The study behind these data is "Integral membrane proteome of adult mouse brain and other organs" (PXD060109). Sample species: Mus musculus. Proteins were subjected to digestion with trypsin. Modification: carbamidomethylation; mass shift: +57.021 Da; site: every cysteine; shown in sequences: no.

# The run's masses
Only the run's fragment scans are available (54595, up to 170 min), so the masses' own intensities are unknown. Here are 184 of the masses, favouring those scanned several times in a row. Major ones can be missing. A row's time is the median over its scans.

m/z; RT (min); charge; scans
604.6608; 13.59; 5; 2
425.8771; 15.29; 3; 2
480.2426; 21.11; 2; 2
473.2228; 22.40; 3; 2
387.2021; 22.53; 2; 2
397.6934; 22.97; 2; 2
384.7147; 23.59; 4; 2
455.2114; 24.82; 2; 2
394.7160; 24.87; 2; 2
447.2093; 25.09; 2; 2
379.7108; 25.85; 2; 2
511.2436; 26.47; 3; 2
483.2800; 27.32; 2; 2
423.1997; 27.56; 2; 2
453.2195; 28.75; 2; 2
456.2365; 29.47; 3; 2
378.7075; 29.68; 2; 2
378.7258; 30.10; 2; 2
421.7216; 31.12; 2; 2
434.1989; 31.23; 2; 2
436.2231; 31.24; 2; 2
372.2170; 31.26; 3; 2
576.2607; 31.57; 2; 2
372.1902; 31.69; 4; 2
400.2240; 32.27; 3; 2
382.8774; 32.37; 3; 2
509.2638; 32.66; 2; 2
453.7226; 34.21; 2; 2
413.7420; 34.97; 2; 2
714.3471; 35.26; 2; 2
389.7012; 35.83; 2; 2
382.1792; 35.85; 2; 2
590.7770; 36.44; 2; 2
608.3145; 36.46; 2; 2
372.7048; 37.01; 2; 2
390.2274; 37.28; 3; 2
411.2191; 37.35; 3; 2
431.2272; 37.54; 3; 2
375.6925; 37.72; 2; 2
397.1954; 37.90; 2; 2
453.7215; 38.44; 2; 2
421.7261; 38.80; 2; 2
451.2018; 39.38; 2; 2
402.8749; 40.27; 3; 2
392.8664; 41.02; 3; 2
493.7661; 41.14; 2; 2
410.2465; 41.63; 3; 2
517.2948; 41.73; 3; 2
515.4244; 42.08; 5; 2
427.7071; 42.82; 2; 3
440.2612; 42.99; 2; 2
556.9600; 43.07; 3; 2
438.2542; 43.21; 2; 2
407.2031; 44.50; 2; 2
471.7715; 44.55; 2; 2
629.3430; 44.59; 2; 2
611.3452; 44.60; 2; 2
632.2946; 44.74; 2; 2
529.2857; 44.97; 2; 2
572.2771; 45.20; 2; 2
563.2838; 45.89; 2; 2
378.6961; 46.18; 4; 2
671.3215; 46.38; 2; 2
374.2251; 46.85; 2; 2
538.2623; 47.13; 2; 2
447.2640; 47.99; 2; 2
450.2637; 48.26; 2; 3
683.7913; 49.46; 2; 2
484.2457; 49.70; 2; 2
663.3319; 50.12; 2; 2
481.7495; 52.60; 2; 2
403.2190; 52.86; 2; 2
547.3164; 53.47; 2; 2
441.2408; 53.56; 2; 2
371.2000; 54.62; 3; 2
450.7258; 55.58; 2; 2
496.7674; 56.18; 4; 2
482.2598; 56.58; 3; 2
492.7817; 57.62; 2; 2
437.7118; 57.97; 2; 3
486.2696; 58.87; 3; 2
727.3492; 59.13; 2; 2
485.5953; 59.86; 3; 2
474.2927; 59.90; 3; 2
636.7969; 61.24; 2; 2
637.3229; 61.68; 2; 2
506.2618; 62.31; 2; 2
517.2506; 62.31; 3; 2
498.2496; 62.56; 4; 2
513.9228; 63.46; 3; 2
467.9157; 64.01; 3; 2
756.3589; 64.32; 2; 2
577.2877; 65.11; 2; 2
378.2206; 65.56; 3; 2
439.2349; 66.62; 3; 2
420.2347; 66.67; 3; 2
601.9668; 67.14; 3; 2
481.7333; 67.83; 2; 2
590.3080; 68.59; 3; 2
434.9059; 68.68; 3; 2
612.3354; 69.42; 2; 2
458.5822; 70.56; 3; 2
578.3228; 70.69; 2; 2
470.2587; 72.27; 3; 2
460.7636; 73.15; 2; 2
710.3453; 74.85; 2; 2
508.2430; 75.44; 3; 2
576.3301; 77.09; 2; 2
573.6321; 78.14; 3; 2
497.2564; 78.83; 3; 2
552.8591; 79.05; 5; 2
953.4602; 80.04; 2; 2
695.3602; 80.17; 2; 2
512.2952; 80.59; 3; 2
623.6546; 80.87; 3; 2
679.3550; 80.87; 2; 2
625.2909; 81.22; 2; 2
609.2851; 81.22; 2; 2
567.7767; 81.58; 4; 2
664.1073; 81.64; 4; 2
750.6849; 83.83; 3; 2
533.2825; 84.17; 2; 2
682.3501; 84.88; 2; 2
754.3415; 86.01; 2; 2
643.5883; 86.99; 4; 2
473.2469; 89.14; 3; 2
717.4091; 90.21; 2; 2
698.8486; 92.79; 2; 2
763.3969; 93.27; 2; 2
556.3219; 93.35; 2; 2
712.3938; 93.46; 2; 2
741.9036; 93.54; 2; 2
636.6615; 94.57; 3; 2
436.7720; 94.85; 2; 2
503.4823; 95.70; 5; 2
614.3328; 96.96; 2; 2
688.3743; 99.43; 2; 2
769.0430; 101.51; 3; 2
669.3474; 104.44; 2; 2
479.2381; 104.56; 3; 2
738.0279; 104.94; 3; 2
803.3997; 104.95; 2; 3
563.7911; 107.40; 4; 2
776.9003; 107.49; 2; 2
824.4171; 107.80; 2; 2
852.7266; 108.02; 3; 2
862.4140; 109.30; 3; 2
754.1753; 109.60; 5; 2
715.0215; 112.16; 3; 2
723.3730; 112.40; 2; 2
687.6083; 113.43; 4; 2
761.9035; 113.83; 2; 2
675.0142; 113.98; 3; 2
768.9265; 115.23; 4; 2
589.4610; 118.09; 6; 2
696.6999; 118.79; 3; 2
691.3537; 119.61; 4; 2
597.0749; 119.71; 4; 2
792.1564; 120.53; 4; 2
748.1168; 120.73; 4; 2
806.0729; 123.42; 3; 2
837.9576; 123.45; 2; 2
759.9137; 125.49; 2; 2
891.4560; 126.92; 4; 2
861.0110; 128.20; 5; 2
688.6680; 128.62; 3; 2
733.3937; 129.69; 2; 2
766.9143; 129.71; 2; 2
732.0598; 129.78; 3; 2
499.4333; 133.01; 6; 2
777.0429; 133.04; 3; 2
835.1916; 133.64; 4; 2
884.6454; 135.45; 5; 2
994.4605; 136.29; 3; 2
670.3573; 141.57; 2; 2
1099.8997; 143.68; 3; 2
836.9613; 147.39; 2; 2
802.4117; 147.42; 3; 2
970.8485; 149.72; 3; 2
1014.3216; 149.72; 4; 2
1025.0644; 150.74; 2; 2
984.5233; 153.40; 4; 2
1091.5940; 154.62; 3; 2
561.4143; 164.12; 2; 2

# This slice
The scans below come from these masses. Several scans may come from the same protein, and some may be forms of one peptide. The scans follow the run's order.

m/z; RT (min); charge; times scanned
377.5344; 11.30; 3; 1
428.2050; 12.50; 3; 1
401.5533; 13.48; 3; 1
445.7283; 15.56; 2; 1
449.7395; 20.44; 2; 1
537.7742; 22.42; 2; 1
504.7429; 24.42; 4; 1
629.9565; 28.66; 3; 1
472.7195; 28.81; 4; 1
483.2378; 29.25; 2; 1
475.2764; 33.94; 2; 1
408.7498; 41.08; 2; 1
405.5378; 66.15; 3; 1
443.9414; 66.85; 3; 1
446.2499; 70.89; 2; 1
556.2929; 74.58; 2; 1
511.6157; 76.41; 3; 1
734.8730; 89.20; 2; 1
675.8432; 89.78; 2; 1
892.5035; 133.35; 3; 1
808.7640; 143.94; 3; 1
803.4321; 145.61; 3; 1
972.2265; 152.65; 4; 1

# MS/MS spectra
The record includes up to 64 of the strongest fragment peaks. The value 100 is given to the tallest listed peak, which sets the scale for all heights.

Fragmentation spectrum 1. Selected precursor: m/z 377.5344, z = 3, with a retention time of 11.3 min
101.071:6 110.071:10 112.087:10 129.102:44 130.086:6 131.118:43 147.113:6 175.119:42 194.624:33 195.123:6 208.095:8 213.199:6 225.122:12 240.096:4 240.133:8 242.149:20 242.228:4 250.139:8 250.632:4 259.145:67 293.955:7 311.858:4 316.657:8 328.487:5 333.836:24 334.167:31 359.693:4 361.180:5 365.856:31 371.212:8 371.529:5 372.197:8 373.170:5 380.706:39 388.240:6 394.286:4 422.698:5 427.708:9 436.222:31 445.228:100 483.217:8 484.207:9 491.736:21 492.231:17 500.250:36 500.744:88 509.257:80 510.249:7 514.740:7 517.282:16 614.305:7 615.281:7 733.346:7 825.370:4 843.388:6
Proposed sequence: LQEKDEGRR (firm)
Source protein: ATP-binding cassette sub-family G member 1 (Abcg1, Q64343)
Fragment assignments:
imm(Q) 101.071
imm(R-17) 112.087
y_1 175.119
y_3^2+ 194.624
b_2-17 225.122
b_2 242.149
y_4-18^2+ 250.139
y_4-17^2+ 250.632
y_4^2+ 259.145
y_5^2+ 316.657
y_3-17 371.212
parent-18^3+ 371.529
y_6-17^2+ 372.197
int EKD 373.170
y_6^2+ 380.706
y_3 388.240
y_7-18^2+ 436.222
y_7^2+ 445.228
y_8-17^2+ 500.744
y_8^2+ 509.257
y_4 517.282
y_5-17 615.281

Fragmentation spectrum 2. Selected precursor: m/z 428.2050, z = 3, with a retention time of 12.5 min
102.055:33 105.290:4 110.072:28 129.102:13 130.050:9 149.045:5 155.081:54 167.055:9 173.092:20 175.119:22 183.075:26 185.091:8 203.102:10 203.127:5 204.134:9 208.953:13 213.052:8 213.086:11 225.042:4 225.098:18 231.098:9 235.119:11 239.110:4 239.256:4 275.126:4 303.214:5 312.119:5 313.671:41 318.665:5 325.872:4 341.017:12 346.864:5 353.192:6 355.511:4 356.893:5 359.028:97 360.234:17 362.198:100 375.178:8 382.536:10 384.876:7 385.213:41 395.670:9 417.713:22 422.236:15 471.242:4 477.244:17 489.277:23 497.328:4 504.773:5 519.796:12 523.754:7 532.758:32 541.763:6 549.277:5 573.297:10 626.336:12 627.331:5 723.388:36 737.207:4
Proposed sequence: EAETEPHEGKR (firm)
Source protein: Protein BUD31 homolog (Bud31, Q6PGH1)
Fragment assignments:
a_1 102.055
imm(H) 110.072
a_2 173.092
y_1 175.119
b_2-18 183.075
int ET-28 203.102
int ET-18 213.086
int ET 231.098
int PH 235.119
y_2 303.214
b_3-18 312.119
y_5^2+ 313.671
y_6-18^2+ 353.192
y_3 360.234
y_6^2+ 362.198
y_7-18^2+ 417.713
y_8^2+ 477.244
y_4 489.277
y_9-18^2+ 532.758
y_9^2+ 541.763
int PHEGK 549.277
y_5 626.336
y_6 723.388

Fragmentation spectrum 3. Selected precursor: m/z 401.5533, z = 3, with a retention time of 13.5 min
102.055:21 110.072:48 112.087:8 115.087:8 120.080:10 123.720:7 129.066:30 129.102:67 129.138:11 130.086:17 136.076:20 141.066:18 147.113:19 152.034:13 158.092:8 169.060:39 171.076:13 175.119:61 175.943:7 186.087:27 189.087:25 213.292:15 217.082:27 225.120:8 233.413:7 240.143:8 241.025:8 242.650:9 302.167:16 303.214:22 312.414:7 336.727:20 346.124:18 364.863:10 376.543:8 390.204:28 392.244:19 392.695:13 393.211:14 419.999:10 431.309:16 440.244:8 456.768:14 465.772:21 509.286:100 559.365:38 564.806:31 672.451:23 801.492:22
Proposed sequence: GQSEEIQKKR (firm)
Source protein: Large ribosomal subunit protein eL24 (Rpl24, Q8BP67)
Fragment assignments:
imm(E) 102.055
imm(R-17) 112.087
a_2 158.092
b_2-17 169.060
y_1 175.119
b_2 186.087
int SE-28 189.087
int SE 217.082
y_2 303.214
y_5^2+ 336.727
int SEE 346.124
y_6-18^2+ 392.244
y_3 431.309
y_7-18^2+ 456.768
y_7^2+ 465.772
y_8^2+ 509.286
y_4 559.365
y_9-17^2+ 564.806
y_5 672.451
y_6 801.492

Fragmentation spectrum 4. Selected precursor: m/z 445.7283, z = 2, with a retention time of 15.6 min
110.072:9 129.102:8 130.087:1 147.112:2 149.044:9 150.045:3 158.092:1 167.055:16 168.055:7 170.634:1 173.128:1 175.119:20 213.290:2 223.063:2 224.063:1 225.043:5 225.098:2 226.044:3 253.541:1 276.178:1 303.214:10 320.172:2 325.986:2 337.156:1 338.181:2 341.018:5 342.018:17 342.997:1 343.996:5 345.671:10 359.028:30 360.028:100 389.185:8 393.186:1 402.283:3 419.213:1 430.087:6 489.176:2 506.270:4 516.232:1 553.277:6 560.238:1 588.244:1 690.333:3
Proposed sequence: HSITNYR (tentative)
Source protein: Solute carrier family 25 (mitochondrial carrier, peroxisomal membrane protein), member 17 (Slc25a17, A0A2R8VI81), if the peptide is right
Fragment assignments:
imm(H) 110.072
y_1-17 158.092
y_1 175.119
b_2 225.098
b_3-18 320.172
b_3 338.181
b_5 553.277

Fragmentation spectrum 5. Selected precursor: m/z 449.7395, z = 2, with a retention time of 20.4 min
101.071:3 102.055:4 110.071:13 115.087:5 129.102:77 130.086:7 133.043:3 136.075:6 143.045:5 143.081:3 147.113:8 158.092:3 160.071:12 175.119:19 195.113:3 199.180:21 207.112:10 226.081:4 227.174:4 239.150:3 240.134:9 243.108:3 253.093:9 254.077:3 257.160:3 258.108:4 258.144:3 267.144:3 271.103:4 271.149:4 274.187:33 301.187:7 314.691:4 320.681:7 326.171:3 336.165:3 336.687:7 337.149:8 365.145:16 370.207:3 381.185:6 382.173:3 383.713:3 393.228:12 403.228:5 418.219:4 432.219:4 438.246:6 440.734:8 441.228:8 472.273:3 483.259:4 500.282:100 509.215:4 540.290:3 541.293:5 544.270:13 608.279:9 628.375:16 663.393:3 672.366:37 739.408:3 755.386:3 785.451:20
Proposed sequence: [Formyl]-NQKPEVR (good)
Source protein: Large ribosomal subunit protein eL24 (Rpl24, Q8BP67)
Fragment assignments:
imm(Q) 101.071
imm(E) 102.055
b_1 143.045
y_1-17 158.092
y_1 175.119
a_2 243.108
b_2-18 253.093
b_2-17 254.077
y_2-17 257.160
b_2 271.103
y_2 274.187
y_5^2+ 314.691
int PEV 326.171
y_6-17^2+ 370.207
b_3-18 381.185
b_3-17 382.173
y_3 403.228
parent-18^2+ 440.734
parent-17^2+ 441.228
y_4-17 483.259
y_4 500.282
y_5 628.375
y_6-17 739.408

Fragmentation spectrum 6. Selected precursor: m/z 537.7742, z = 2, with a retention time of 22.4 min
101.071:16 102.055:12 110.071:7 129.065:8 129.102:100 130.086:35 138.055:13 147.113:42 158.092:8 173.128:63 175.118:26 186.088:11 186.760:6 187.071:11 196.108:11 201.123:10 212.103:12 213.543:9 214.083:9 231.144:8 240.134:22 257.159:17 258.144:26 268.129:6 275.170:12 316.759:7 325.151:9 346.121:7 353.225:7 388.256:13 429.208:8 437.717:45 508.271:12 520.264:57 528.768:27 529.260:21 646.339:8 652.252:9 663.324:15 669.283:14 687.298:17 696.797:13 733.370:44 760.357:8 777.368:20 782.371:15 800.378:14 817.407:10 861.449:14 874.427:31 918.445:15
Proposed sequence: [Formyl]-KGQSEEIQK (good)
Source protein: Large ribosomal subunit protein eL24 (Rpl24, Q8BP67)
Fragment assignments:
imm(Q) 101.071
imm(E) 102.055
a_1 129.102
y_1-17 130.086
y_1 147.113
int GQ-28 158.092
int GQ 186.088
b_2-18 196.108
y_2-18 257.159
y_2-17 258.144
y_2 275.170
b_3-17 325.151
int SEE 346.121
y_3 388.256
b_4 429.208
parent-18^2+ 528.768
parent-17^2+ 529.260
y_5 646.339
b_6-18 669.283
b_6 687.298
y_6 733.370
b_7-18 782.371
b_7 800.378
y_8 918.445

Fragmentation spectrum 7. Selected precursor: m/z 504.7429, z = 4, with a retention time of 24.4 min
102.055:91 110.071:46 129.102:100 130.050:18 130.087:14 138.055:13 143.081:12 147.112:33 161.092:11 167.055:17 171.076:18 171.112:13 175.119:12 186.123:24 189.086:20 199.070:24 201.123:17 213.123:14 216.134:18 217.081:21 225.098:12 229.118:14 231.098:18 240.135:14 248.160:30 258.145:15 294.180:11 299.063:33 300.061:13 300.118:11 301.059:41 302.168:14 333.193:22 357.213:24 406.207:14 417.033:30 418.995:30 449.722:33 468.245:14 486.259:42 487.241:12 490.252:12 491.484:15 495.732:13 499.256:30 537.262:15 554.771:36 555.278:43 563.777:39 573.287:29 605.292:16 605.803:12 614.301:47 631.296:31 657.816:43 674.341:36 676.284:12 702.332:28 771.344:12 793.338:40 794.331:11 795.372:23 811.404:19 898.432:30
Proposed sequence: KEVESESTEVSHSTTHTK (firm)
Source protein: Adhesion G protein-coupled receptor E4 (Adgre4, Q91ZE5)
Fragment assignments:
imm(E) 102.055
imm(H) 110.071
y_1-18 129.102
y_1-17 130.087
y_1 147.112
int ST-28 161.092
int ST-18 171.076
int ST 189.086
int ES-18 199.070
int EV-28 201.123
int ES 217.081
int SH 225.098
int EV 229.118
int TE 231.098
b_2-18 240.135
y_2 248.160
b_2 258.145
b_3 357.213
y_7^2+ 406.207
y_8^2+ 449.722
b_4-18 468.245
b_4 486.259
y_9-18^2+ 490.252
y_9^2+ 499.256
y_10-18^2+ 554.771
b_5-18 555.278
y_10^2+ 563.777
b_5 573.287
y_11-18^2+ 605.292
y_11^2+ 614.301
y_12^2+ 657.816
y_6 674.341
b_6 702.332
b_7-18 771.344
y_7 811.404
y_8 898.432

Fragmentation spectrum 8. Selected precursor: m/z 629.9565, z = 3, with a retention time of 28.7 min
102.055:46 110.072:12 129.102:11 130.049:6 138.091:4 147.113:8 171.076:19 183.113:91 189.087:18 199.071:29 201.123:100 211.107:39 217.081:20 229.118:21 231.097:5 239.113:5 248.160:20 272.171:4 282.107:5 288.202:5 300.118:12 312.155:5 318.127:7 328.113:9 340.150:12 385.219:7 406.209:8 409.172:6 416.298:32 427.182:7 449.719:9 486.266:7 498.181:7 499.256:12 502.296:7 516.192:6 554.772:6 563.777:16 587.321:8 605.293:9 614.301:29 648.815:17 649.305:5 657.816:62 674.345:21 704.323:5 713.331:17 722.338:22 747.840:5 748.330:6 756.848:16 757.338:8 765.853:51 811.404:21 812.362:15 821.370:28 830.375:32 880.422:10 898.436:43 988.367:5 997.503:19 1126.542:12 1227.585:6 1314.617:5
Relative to scan 7, this peptide measures about 128.09 Da lighter. Recurring here: that scan's y_7, y_7^2+, y_8, y_8^2+, y_9^2+, y_10^2+, y_11^2+ and y_12^2+. Moved by the same mass: that scan's b_3 to 229.118 (b_2 here).
Proposed sequence: EVESESTEVSHSTTHTK (firm)
Source protein: Adhesion G protein-coupled receptor E4 (Adgre4, Q91ZE5)
Fragment assignments:
a_1 102.055
imm(H) 110.072
y_1-18 129.102
y_1 147.113
int ST-18 171.076
int ST 189.087
int ES-18 199.071
a_2 201.123
b_2-18 211.107
int ES 217.081
b_2 229.118
int TE 231.097
int TH 239.113
y_2 248.160
int EST-18 300.118
int EST 318.127
b_3-18 340.150
y_3 385.219
y_7^2+ 406.209
b_4-18 427.182
y_8^2+ 449.719
y_4 486.266
y_9^2+ 499.256
y_10-18^2+ 554.772
y_10^2+ 563.777
y_11-18^2+ 605.293
y_11^2+ 614.301
y_12-18^2+ 648.815
y_12-17^2+ 649.305
y_12^2+ 657.816
y_6 674.345
y_13-18^2+ 713.331
y_13^2+ 722.338
y_14-18^2+ 756.848
y_14-17^2+ 757.338
y_14^2+ 765.853
y_7 811.404
y_15-18^2+ 821.370
y_15^2+ 830.375
y_8-18 880.422
y_8 898.436
y_9 997.503
y_10 1126.542
y_11 1227.585
y_12 1314.617

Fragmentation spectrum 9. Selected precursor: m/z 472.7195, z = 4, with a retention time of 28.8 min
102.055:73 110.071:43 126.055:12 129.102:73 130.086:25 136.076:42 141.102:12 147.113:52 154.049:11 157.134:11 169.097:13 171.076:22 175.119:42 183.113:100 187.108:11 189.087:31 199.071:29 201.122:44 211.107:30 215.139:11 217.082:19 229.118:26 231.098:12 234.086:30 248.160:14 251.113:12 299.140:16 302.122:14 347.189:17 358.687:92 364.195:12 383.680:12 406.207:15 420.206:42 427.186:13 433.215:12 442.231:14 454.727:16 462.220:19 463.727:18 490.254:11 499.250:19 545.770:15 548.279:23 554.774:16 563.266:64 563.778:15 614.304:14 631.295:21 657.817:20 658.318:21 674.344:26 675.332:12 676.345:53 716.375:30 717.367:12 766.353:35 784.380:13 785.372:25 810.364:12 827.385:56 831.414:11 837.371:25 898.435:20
The same neutral mass as scan 8, in a different charge state and at about the same time. The peaks in common include scan 8's y_2, y_6, y_7^2+, y_8, y_9^2+, y_10^2+, y_11^2+ and y_12^2+.
Proposed sequence: EVESESTEVSHSTTHTK (firm)
Source protein: Adhesion G protein-coupled receptor E4 (Adgre4, Q91ZE5)
Fragment assignments:
a_1 102.055
imm(H) 110.071
y_1-18 129.102
y_1-17 130.086
y_1 147.113
a_2 201.122
b_2-18 211.107
b_2 229.118
y_2 248.160
y_7^2+ 406.207
b_4-18 427.186
y_9-18^2+ 490.254
y_9^2+ 499.250
y_10-18^2+ 554.774
y_10^2+ 563.778
y_11^2+ 614.304
y_12^2+ 657.817
y_12^2+ isotope 658.318
y_6 674.344
y_8 898.435

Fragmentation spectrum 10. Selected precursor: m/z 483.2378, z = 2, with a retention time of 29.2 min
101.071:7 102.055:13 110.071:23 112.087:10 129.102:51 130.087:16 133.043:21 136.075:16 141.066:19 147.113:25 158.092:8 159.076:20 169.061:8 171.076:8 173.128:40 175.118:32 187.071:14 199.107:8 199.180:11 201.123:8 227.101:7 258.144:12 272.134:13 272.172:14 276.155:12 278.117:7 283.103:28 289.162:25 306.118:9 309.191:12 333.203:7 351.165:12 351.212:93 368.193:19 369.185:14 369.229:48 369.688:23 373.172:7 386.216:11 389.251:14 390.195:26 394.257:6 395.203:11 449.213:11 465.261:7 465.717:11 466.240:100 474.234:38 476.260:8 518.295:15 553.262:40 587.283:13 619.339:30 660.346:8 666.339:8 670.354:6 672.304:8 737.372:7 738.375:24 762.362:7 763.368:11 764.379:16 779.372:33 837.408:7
Proposed sequence: QGNIYNEK (firm)
Source protein: Cadherin-5 (Cdh5, P55284)
Fragment assignments:
a_1 101.071
imm(E) 102.055
y_1-18 129.102
y_1-17 130.087
imm(Y) 136.075
y_1 147.113
a_2 158.092
b_2-17 169.061
y_2-18 258.144
a_3 272.134
y_2 276.155
b_3-17 283.103
y_3-17 373.172
y_3 390.195
b_4-18 395.203
parent-18^2+ 474.234
y_4 553.262
y_5 666.339
b_6-18 672.304
y_6-17 763.368
y_7 837.408

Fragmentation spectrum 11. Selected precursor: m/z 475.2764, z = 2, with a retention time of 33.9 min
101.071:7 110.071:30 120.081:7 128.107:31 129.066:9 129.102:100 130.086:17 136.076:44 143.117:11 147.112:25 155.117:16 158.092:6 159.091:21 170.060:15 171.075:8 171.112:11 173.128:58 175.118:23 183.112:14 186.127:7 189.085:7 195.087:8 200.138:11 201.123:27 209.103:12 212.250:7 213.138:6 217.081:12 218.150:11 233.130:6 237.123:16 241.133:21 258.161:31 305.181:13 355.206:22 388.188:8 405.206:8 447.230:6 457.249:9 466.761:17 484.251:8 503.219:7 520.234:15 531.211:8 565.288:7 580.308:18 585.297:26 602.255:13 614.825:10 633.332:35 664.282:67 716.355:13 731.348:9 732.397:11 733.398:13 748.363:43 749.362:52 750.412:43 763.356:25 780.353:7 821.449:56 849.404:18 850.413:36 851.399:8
Proposed sequence: KAGIFQSAK (firm)
Source protein: Cytochrome c oxidase subunit 6C (Cox6c, Q9CPQ1)
Fragment assignments:
imm(Q) 101.071
imm(F) 120.081
y_1-18 129.102
y_1-17 130.086
y_1 147.112
b_2-17 183.112
b_2 200.138
y_2-17 201.123
y_2 218.150
y_3 305.181
parent-17^2+ 466.761
y_5 580.308
b_7 732.397
y_7 750.412
y_8 821.449

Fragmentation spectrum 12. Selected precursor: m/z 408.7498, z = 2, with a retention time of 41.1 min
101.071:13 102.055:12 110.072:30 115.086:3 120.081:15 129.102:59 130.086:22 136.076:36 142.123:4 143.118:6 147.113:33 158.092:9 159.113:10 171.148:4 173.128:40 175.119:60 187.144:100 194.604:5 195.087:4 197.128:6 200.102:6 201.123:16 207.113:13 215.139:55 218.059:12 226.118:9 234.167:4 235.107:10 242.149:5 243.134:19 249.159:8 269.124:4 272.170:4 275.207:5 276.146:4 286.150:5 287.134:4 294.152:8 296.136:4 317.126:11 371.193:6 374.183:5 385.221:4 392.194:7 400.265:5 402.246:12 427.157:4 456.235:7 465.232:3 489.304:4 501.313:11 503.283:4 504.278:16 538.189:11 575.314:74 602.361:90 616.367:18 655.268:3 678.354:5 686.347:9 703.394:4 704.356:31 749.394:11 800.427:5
Proposed sequence: TITVVQR (fair)
Source protein: Pre-mRNA-splicing factor RBM22 (Rbm22, Q8BHS3), if the peptide is right
Fragment assignments:
imm(Q) 101.071
y_1-17 158.092
y_1 175.119
a_2 187.144
b_2-18 197.128
b_2 215.139
y_2-17 286.150
y_3-17 385.221
y_3 402.246
y_4 501.313
y_5 602.361

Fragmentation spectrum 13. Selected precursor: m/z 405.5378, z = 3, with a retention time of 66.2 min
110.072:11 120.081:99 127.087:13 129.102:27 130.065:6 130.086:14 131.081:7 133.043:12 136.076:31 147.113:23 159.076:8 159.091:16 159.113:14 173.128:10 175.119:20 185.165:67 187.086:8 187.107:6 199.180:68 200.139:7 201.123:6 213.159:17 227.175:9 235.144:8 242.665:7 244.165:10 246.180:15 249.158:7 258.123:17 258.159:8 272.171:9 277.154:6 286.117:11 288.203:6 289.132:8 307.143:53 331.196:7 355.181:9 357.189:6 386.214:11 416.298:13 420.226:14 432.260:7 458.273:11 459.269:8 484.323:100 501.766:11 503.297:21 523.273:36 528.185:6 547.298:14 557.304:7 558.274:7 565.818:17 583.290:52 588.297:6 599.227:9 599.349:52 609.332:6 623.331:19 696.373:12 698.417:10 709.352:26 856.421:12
Proposed sequence: VSATFWHNPR (good)
Source protein: T-cell receptor beta-2 chain C region (P01851)
Fragment assignments:
imm(H) 110.072
imm(F) 120.081
imm(W) 159.091
a_2 159.113
y_1 175.119
b_2 187.107
y_2 272.171
y_5^2+ 355.181
y_3 386.214
y_4 523.273
y_9^2+ 558.274
y_5 709.352
y_6 856.421

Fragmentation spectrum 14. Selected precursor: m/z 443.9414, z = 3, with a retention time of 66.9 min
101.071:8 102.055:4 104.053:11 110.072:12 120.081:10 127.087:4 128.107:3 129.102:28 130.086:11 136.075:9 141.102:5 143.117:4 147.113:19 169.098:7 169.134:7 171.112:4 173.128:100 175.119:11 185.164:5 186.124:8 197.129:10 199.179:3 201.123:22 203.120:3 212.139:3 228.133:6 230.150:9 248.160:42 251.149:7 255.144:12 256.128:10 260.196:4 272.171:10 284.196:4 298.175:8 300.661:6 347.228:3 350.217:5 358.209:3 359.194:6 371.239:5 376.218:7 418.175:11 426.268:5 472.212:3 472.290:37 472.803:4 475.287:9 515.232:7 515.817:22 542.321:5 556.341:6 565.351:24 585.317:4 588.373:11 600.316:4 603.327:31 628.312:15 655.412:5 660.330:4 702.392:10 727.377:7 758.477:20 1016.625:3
Proposed sequence: unknown
Some peaks fit a peptide that may have been co-isolated: KCEPIVMTVPR [z=3] - y_1 175.119, y_2 272.171, y_3 371.239, b_3 418.175, y_4 472.290, b_4 515.232, y_5 603.327, b_5 628.312, y_6 702.392, b_6 727.377

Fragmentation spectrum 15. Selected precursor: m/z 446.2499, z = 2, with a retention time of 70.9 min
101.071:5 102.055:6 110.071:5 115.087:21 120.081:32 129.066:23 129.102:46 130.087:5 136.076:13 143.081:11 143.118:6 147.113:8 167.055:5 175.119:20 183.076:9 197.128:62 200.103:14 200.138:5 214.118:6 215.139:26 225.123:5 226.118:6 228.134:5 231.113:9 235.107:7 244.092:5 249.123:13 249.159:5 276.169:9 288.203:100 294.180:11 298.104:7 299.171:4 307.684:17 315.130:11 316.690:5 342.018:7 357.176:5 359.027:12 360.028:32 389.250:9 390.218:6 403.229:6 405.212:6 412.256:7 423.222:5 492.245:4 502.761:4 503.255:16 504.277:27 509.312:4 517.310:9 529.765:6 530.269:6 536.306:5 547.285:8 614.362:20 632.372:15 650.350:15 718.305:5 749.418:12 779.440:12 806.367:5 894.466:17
Proposed sequence: AAVNIEFK (firm)
Source protein: ATP-binding cassette sub-family G member 1 (Abcg1, Q64343)
Fragment assignments:
imm(E) 102.055
a_2 115.087
imm(F) 120.081
y_1-18 129.102
y_1-17 130.087
b_2 143.081
y_1 147.113
y_2-18 276.169
y_2 294.180
y_3-18 405.212
y_3 423.222
y_4 536.306
y_5 650.350
y_6 749.418
Further peaks fit a co-eluting peptide: EIAQDFKTDLR [z=3] - y_1 175.119, y_2 288.203, y_3 403.229, y_4 504.277, y_5 632.372, y_6 779.440, y_7 894.466

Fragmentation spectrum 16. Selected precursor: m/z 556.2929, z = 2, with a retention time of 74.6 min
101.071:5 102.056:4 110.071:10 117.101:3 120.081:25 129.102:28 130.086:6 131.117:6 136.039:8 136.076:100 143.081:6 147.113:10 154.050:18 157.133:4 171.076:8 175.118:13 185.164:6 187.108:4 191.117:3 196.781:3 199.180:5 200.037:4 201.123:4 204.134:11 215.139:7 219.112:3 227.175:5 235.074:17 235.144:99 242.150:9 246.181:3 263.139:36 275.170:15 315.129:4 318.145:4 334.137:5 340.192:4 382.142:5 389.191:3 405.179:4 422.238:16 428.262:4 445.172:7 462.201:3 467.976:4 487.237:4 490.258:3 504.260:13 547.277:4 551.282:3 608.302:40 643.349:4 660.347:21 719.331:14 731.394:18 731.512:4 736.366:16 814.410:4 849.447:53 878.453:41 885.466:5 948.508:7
Proposed sequence: YVLQGEFAGK (firm)
Source protein: Cadherin-5 (Cdh5, P55284)
Fragment assignments:
imm(Q) 101.071
imm(E) 102.056
imm(F) 120.081
y_1-18 129.102
y_1-17 130.086
imm(Y) 136.076
y_1 147.113
y_2-17 187.108
int FA-28 191.117
y_2 204.134
int FA 219.112
a_2 235.144
int LQ 242.150
b_2 263.139
y_3 275.170
int QGE 315.129
int GEF 334.137
int GEFA 405.179
y_4 422.238
int QGEF 462.201
y_5 551.282
y_6 608.302
y_7-17 719.331
y_7 736.366
y_8 849.447
y_9 948.508

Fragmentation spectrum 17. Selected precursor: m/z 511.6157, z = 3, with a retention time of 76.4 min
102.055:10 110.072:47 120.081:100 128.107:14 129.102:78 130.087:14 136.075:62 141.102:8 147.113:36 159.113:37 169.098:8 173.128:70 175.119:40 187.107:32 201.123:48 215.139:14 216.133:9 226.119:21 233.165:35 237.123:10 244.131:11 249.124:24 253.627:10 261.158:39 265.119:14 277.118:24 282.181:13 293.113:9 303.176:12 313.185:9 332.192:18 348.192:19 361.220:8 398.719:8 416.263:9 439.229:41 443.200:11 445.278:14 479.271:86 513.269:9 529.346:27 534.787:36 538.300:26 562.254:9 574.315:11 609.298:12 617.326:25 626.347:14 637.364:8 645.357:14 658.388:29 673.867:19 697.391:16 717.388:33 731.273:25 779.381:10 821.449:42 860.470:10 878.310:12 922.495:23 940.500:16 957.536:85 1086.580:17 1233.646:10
Proposed sequence: VSLFEPSKAEIANK (firm)
Source protein: T-cell receptor beta-2 chain C region (P01851)
Fragment assignments:
imm(E) 102.055
imm(F) 120.081
y_1-18 129.102
y_1-17 130.087
y_1 147.113
a_2 159.113
b_2-18 169.098
int SL-28 173.128
b_2 187.107
int SL 201.123
int SK 216.133
y_2-17 244.131
int FE-28 249.124
y_2 261.158
int FE 277.118
b_3-18 282.181
int PSK 313.185
y_3 332.192
int SLF 348.192
y_4 445.278
y_9^2+ 479.271
int PSKAE 513.269
y_10-18^2+ 534.787
y_5 574.315
y_11^2+ 617.326
int PSKAEI 626.347
y_6 645.357
y_12^2+ 673.867
y_13^2+ 717.388
y_9-17 940.500
y_9 957.536
y_10 1086.580
y_11 1233.646

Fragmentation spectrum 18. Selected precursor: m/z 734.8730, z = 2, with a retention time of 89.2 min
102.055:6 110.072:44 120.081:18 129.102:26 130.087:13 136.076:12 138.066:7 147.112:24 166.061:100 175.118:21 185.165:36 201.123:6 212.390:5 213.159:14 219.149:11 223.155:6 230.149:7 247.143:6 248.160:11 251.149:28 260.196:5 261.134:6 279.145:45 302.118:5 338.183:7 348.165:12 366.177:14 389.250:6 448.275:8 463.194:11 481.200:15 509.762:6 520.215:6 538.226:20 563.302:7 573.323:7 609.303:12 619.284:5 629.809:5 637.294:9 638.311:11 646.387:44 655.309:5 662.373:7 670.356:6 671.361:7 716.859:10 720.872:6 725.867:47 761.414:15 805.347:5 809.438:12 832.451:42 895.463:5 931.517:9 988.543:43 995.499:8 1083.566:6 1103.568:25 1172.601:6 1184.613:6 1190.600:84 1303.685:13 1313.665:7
Proposed sequence: [Formyl]-HLSDGVADSGLTLR (good)
Source protein: Mitochondrial Rho GTPase 1 (Rhot1, Q8BG51)
Fragment assignments:
imm(H) 110.072
a_1 138.066
b_1 166.061
y_1 175.118
int LS 201.123
a_2 251.149
b_2-18 261.134
b_2 279.145
a_3 338.183
b_3-18 348.165
b_3 366.177
y_3 389.250
b_4-18 463.194
b_4 481.200
b_5-18 520.215
b_5 538.226
a_6 609.303
b_6-18 619.284
b_6 637.294
y_6 646.387
parent-18^2+ 725.867
y_7 761.414
b_8-18 805.347
y_8 832.451
y_9 931.517
y_10 988.543
y_11 1103.568
y_12 1190.600
y_13 1303.685

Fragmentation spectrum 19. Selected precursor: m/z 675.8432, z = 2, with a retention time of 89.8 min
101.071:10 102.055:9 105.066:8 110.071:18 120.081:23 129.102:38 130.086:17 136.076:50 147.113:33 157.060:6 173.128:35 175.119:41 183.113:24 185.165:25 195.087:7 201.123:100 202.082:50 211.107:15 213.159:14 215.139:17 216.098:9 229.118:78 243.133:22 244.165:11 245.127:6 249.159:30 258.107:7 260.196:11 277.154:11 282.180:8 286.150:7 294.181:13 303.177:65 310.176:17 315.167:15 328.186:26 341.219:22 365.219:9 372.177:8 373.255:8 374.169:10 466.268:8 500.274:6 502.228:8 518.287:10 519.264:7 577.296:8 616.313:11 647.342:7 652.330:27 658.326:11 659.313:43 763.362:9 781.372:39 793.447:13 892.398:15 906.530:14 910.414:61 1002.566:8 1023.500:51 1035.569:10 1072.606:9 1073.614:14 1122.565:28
Proposed sequence: DIEEAIQEYLK (tentative)
Source protein: Protein phosphatase 1 regulatory subunit 26 (Ppp1r26, Q6A025), if the peptide is right
Fragment assignments:
imm(Q) 101.071
imm(E) 102.055
y_1-18 129.102
y_1-17 130.086
imm(Y) 136.076
y_1 147.113
a_2 201.123
b_2-18 211.107
b_2 229.118
y_2 260.196
int IEE 372.177
b_7-18 781.372
y_6 793.447
b_8-18 910.414
y_9 1122.565

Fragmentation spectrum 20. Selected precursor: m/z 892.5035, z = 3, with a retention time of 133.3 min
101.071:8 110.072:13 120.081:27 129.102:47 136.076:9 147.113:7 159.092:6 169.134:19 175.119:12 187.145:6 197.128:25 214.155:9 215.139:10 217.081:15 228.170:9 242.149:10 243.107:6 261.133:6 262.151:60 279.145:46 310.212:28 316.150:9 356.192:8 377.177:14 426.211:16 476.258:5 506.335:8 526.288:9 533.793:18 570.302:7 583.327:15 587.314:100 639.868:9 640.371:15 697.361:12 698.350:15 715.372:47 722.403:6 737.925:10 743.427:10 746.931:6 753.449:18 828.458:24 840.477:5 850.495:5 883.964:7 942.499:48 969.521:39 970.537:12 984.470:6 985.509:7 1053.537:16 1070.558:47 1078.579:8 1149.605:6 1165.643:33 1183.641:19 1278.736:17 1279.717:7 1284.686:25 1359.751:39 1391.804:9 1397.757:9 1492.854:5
Proposed sequence: SEVKPVLSEPVLLTLQNIQPIDSR (firm)
Source protein: Adhesion G protein-coupled receptor E4 (Adgre4, Q91ZE5)
Fragment assignments:
imm(Q) 101.071
int PV-28 169.134
y_1 175.119
int LT-28 187.145
int PV 197.128
int LQ-28 214.155
int LT 215.139
b_2 217.081
int VK 228.170
int LQ 242.149
int QN 243.107
y_2 262.151
int PVL 310.212
b_3 316.150
int LQN 356.192
y_3 377.177
b_9-18^2+ 476.258
int PVLSE 526.288
b_10^2+ 533.793
b_11^2+ 583.327
y_5 587.314
b_12^2+ 639.868
b_6 640.371
y_6-18 697.361
y_6-17 698.350
y_6 715.372
b_14-18^2+ 737.925
b_14^2+ 746.931
b_7 753.449
y_7 828.458
b_8 840.477
y_8 942.499
b_9 969.521
y_9-17 1053.537
y_9 1070.558
b_11 1165.643
y_10 1183.641
b_12 1278.736
y_11 1284.686
b_13 1391.804
y_12 1397.757
b_14 1492.854

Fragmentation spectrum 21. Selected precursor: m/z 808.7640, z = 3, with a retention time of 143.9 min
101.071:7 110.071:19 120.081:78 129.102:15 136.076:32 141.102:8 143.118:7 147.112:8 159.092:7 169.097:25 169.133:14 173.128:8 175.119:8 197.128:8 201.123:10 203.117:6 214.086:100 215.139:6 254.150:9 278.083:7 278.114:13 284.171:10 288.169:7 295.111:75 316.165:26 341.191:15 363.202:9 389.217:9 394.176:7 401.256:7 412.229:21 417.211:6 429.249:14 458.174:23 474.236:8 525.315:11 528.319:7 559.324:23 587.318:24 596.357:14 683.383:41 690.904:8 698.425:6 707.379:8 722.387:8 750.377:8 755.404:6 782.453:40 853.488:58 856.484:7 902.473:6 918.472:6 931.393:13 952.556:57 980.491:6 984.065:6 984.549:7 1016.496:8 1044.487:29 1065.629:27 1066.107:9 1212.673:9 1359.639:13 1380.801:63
Proposed sequence: FM[Oxidation]YPVGYGLPAFIVAVSAIAGHK (firm)
Source protein: Adhesion G protein-coupled receptor E4 (Adgre4, Q91ZE5)
Fragment assignments:
imm(H) 110.071
imm(F) 120.081
y_1-18 129.102
imm(Y) 136.076
int PA-28 141.102
y_1 147.112
int PA 169.097
int PV-28 169.133
int PV 197.128
int PVG 254.150
int GYG 278.114
y_2 284.171
b_2 295.111
int PAF 316.165
y_3 341.191
b_3-64 394.176
y_4 412.229
int YPVG 417.211
int LPAF 429.249
b_3 458.174
int PVGYG 474.236
y_5 525.315
int PAFIV 528.319
int PVGYGL 587.318
y_6 596.357
y_7 683.383
y_14^2+ 690.904
y_8 782.453
y_9 853.488
b_8 931.393
y_10 952.556
b_9-64 980.491
y_20^2+ 984.065
a_9 1016.496
b_9 1044.487
y_11 1065.629
b_12 1359.639
y_14 1380.801

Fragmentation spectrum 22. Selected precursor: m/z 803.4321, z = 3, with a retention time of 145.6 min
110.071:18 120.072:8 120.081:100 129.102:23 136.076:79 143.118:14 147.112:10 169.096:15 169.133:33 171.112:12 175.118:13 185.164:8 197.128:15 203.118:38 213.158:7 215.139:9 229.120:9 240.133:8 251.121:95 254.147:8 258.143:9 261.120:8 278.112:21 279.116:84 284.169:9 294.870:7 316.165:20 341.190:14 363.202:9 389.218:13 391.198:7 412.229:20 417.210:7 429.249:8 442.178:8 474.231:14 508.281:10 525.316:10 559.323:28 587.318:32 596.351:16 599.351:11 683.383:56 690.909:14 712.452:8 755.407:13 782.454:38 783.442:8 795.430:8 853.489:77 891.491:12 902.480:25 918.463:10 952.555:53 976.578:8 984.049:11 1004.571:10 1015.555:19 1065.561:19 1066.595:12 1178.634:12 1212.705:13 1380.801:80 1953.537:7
Relative to scan 21, the neutral mass is about 16.00 Da lighter. Shared peaks include scan 21's y_6, y_7, y_8, y_9, y_10, y_14, y_14^2+ and y_20^2+. Moved by the same mass: scan 21's b_2 to 279.116, b_3 to 442.178.
Proposed sequence: FMYPVGYGLPAFIVAVSAIAGHK (firm)
Source protein: Adhesion G protein-coupled receptor E4 (Adgre4, Q91ZE5)
Fragment assignments:
imm(H) 110.071
imm(F) 120.081
y_1-18 129.102
imm(Y) 136.076
int GL-28 143.118
y_1 147.112
int PA 169.096
int PV-28 169.133
int GL 171.112
int IV-28 185.164
int PV 197.128
int IV 213.158
int AVS-18 240.133
a_2 251.121
int PVG 254.147
int AVS 258.143
int GYG 278.112
b_2 279.116
y_2 284.169
int PAF 316.165
y_3 341.190
int GYGL 391.198
y_4 412.229
int YPVG 417.210
int LPAF 429.249
b_3 442.178
int PVGYG 474.231
y_5-17 508.281
y_5 525.316
int PVGYGL 587.318
y_6 596.351
int PAFIVA 599.351
y_7 683.383
y_14^2+ 690.909
y_8 782.454
y_9 853.489
y_10 952.555
y_20^2+ 984.049
y_12 1212.705
y_14 1380.801

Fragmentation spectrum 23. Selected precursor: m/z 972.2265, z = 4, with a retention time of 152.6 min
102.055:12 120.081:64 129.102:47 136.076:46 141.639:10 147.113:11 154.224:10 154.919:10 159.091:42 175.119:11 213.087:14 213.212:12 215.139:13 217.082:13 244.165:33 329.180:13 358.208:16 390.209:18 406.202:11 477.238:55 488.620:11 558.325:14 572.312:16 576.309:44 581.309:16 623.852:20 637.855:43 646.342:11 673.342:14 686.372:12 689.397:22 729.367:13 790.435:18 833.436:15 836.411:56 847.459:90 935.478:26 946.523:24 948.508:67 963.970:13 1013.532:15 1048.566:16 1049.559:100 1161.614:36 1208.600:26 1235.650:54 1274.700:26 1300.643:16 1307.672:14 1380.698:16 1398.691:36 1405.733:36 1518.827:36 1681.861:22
Proposed sequence: YLLLHDISESEFLTEAETICDVVCLVYDVTNPK (good)
Source protein: Mitochondrial Rho GTPase 1 (Rhot1, Q8BG51)
Fragment assignments:
imm(E) 102.055
imm(F) 120.081
y_1-18 129.102
imm(Y) 136.076
y_1 147.113
y_2 244.165
y_3 358.208
y_5 558.325
y_6 673.342
y_7 836.411
y_8 935.478
y_9 1048.566
y_10 1208.600
b_11 1300.643
y_11 1307.672
Further peaks fit a co-eluting peptide: KFSLEDLLTNIMIYWTTGTIVSSQR [z=3] - y_1 175.119, y_3 390.209, y_4 477.238, y_5 576.309, y_6 689.397, y_7 790.435, b_7 833.436, y_8 847.459, b_8 946.523, y_9 948.508, y_10 1049.559, b_10 1161.614, b_11 1274.700, y_12 1398.691, b_12 1405.733, b_13 1518.827

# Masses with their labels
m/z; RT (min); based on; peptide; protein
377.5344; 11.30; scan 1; LQEKDEGRR; Abcg1
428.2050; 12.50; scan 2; EAETEPHEGKR; Bud31
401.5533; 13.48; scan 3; GQSEEIQKKR; Rpl24
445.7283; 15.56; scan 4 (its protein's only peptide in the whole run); HSITNYR (uncertain); Slc25a17, if the peptide is right (rests on one peptide)
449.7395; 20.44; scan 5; [Formyl]-NQKPEVR; Rpl24
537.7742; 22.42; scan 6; [Formyl]-KGQSEEIQK; Rpl24
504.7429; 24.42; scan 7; KEVESESTEVSHSTTHTK; Adgre4
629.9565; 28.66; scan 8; EVESESTEVSHSTTHTK; Adgre4
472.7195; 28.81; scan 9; EVESESTEVSHSTTHTK; Adgre4
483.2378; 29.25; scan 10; QGNIYNEK; Cdh5
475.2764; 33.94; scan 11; KAGIFQSAK; Cox6c
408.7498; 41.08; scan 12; TITVVQR (uncertain); Rbm22, if the peptide is right
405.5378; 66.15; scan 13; VSATFWHNPR; T-cell receptor beta-2 chain C region (P01851)
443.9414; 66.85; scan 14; no label; -
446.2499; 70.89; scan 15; AAVNIEFK; Abcg1
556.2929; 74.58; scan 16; YVLQGEFAGK; Cdh5
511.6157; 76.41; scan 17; VSLFEPSKAEIANK; T-cell receptor beta-2 chain C region (P01851)
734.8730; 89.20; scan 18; [Formyl]-HLSDGVADSGLTLR; Rhot1
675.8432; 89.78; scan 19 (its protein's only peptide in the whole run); DIEEAIQEYLK (only a guess); Ppp1r26, if the peptide is right (rests on one peptide)
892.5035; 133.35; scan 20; SEVKPVLSEPVLLTLQNIQPIDSR; Adgre4
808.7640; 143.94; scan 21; FM[Oxidation]YPVGYGLPAFIVAVSAIAGHK; Adgre4
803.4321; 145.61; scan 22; FMYPVGYGLPAFIVAVSAIAGHK; Adgre4
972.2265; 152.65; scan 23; YLLLHDISESEFLTEAETICDVVCLVYDVTNPK; Rhot1

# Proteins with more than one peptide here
- Scans 1 and 15: 2 peptides of ATP-binding cassette sub-family G member 1 (Abcg1, Q64343). These scans cover residues 73-80 and 186-194 of its 666 residues.
- Scans 3, 5 and 6: 3 peptides of Large ribosomal subunit protein eL24 (Rpl24, Q8BP67). These scans cover residues 61-71 and 95-101 of its 157 residues.
- Scans 7, 8, 9, 20, 21 and 22: 4 peptides of Adhesion G protein-coupled receptor E4 (Adgre4, Q91ZE5). These scans cover residues 264-287, 456-478 and 612-629 of its 689 residues.
- Scans 10 and 16: 2 peptides of Cadherin-5 (Cdh5, P55284). These scans cover residues 80-89 and 423-430 of its 784 residues.
- Scans 13 and 17: 2 peptides of T-cell receptor beta-2 chain C region (P01851). These scans cover residues 11-24 and 78-87 of its 173 residues.
- Scans 18 and 23: 2 peptides of Mitochondrial Rho GTPase 1 (Rhot1, Q8BG51). These scans cover residues 249-262 and 483-515 of its 631 residues.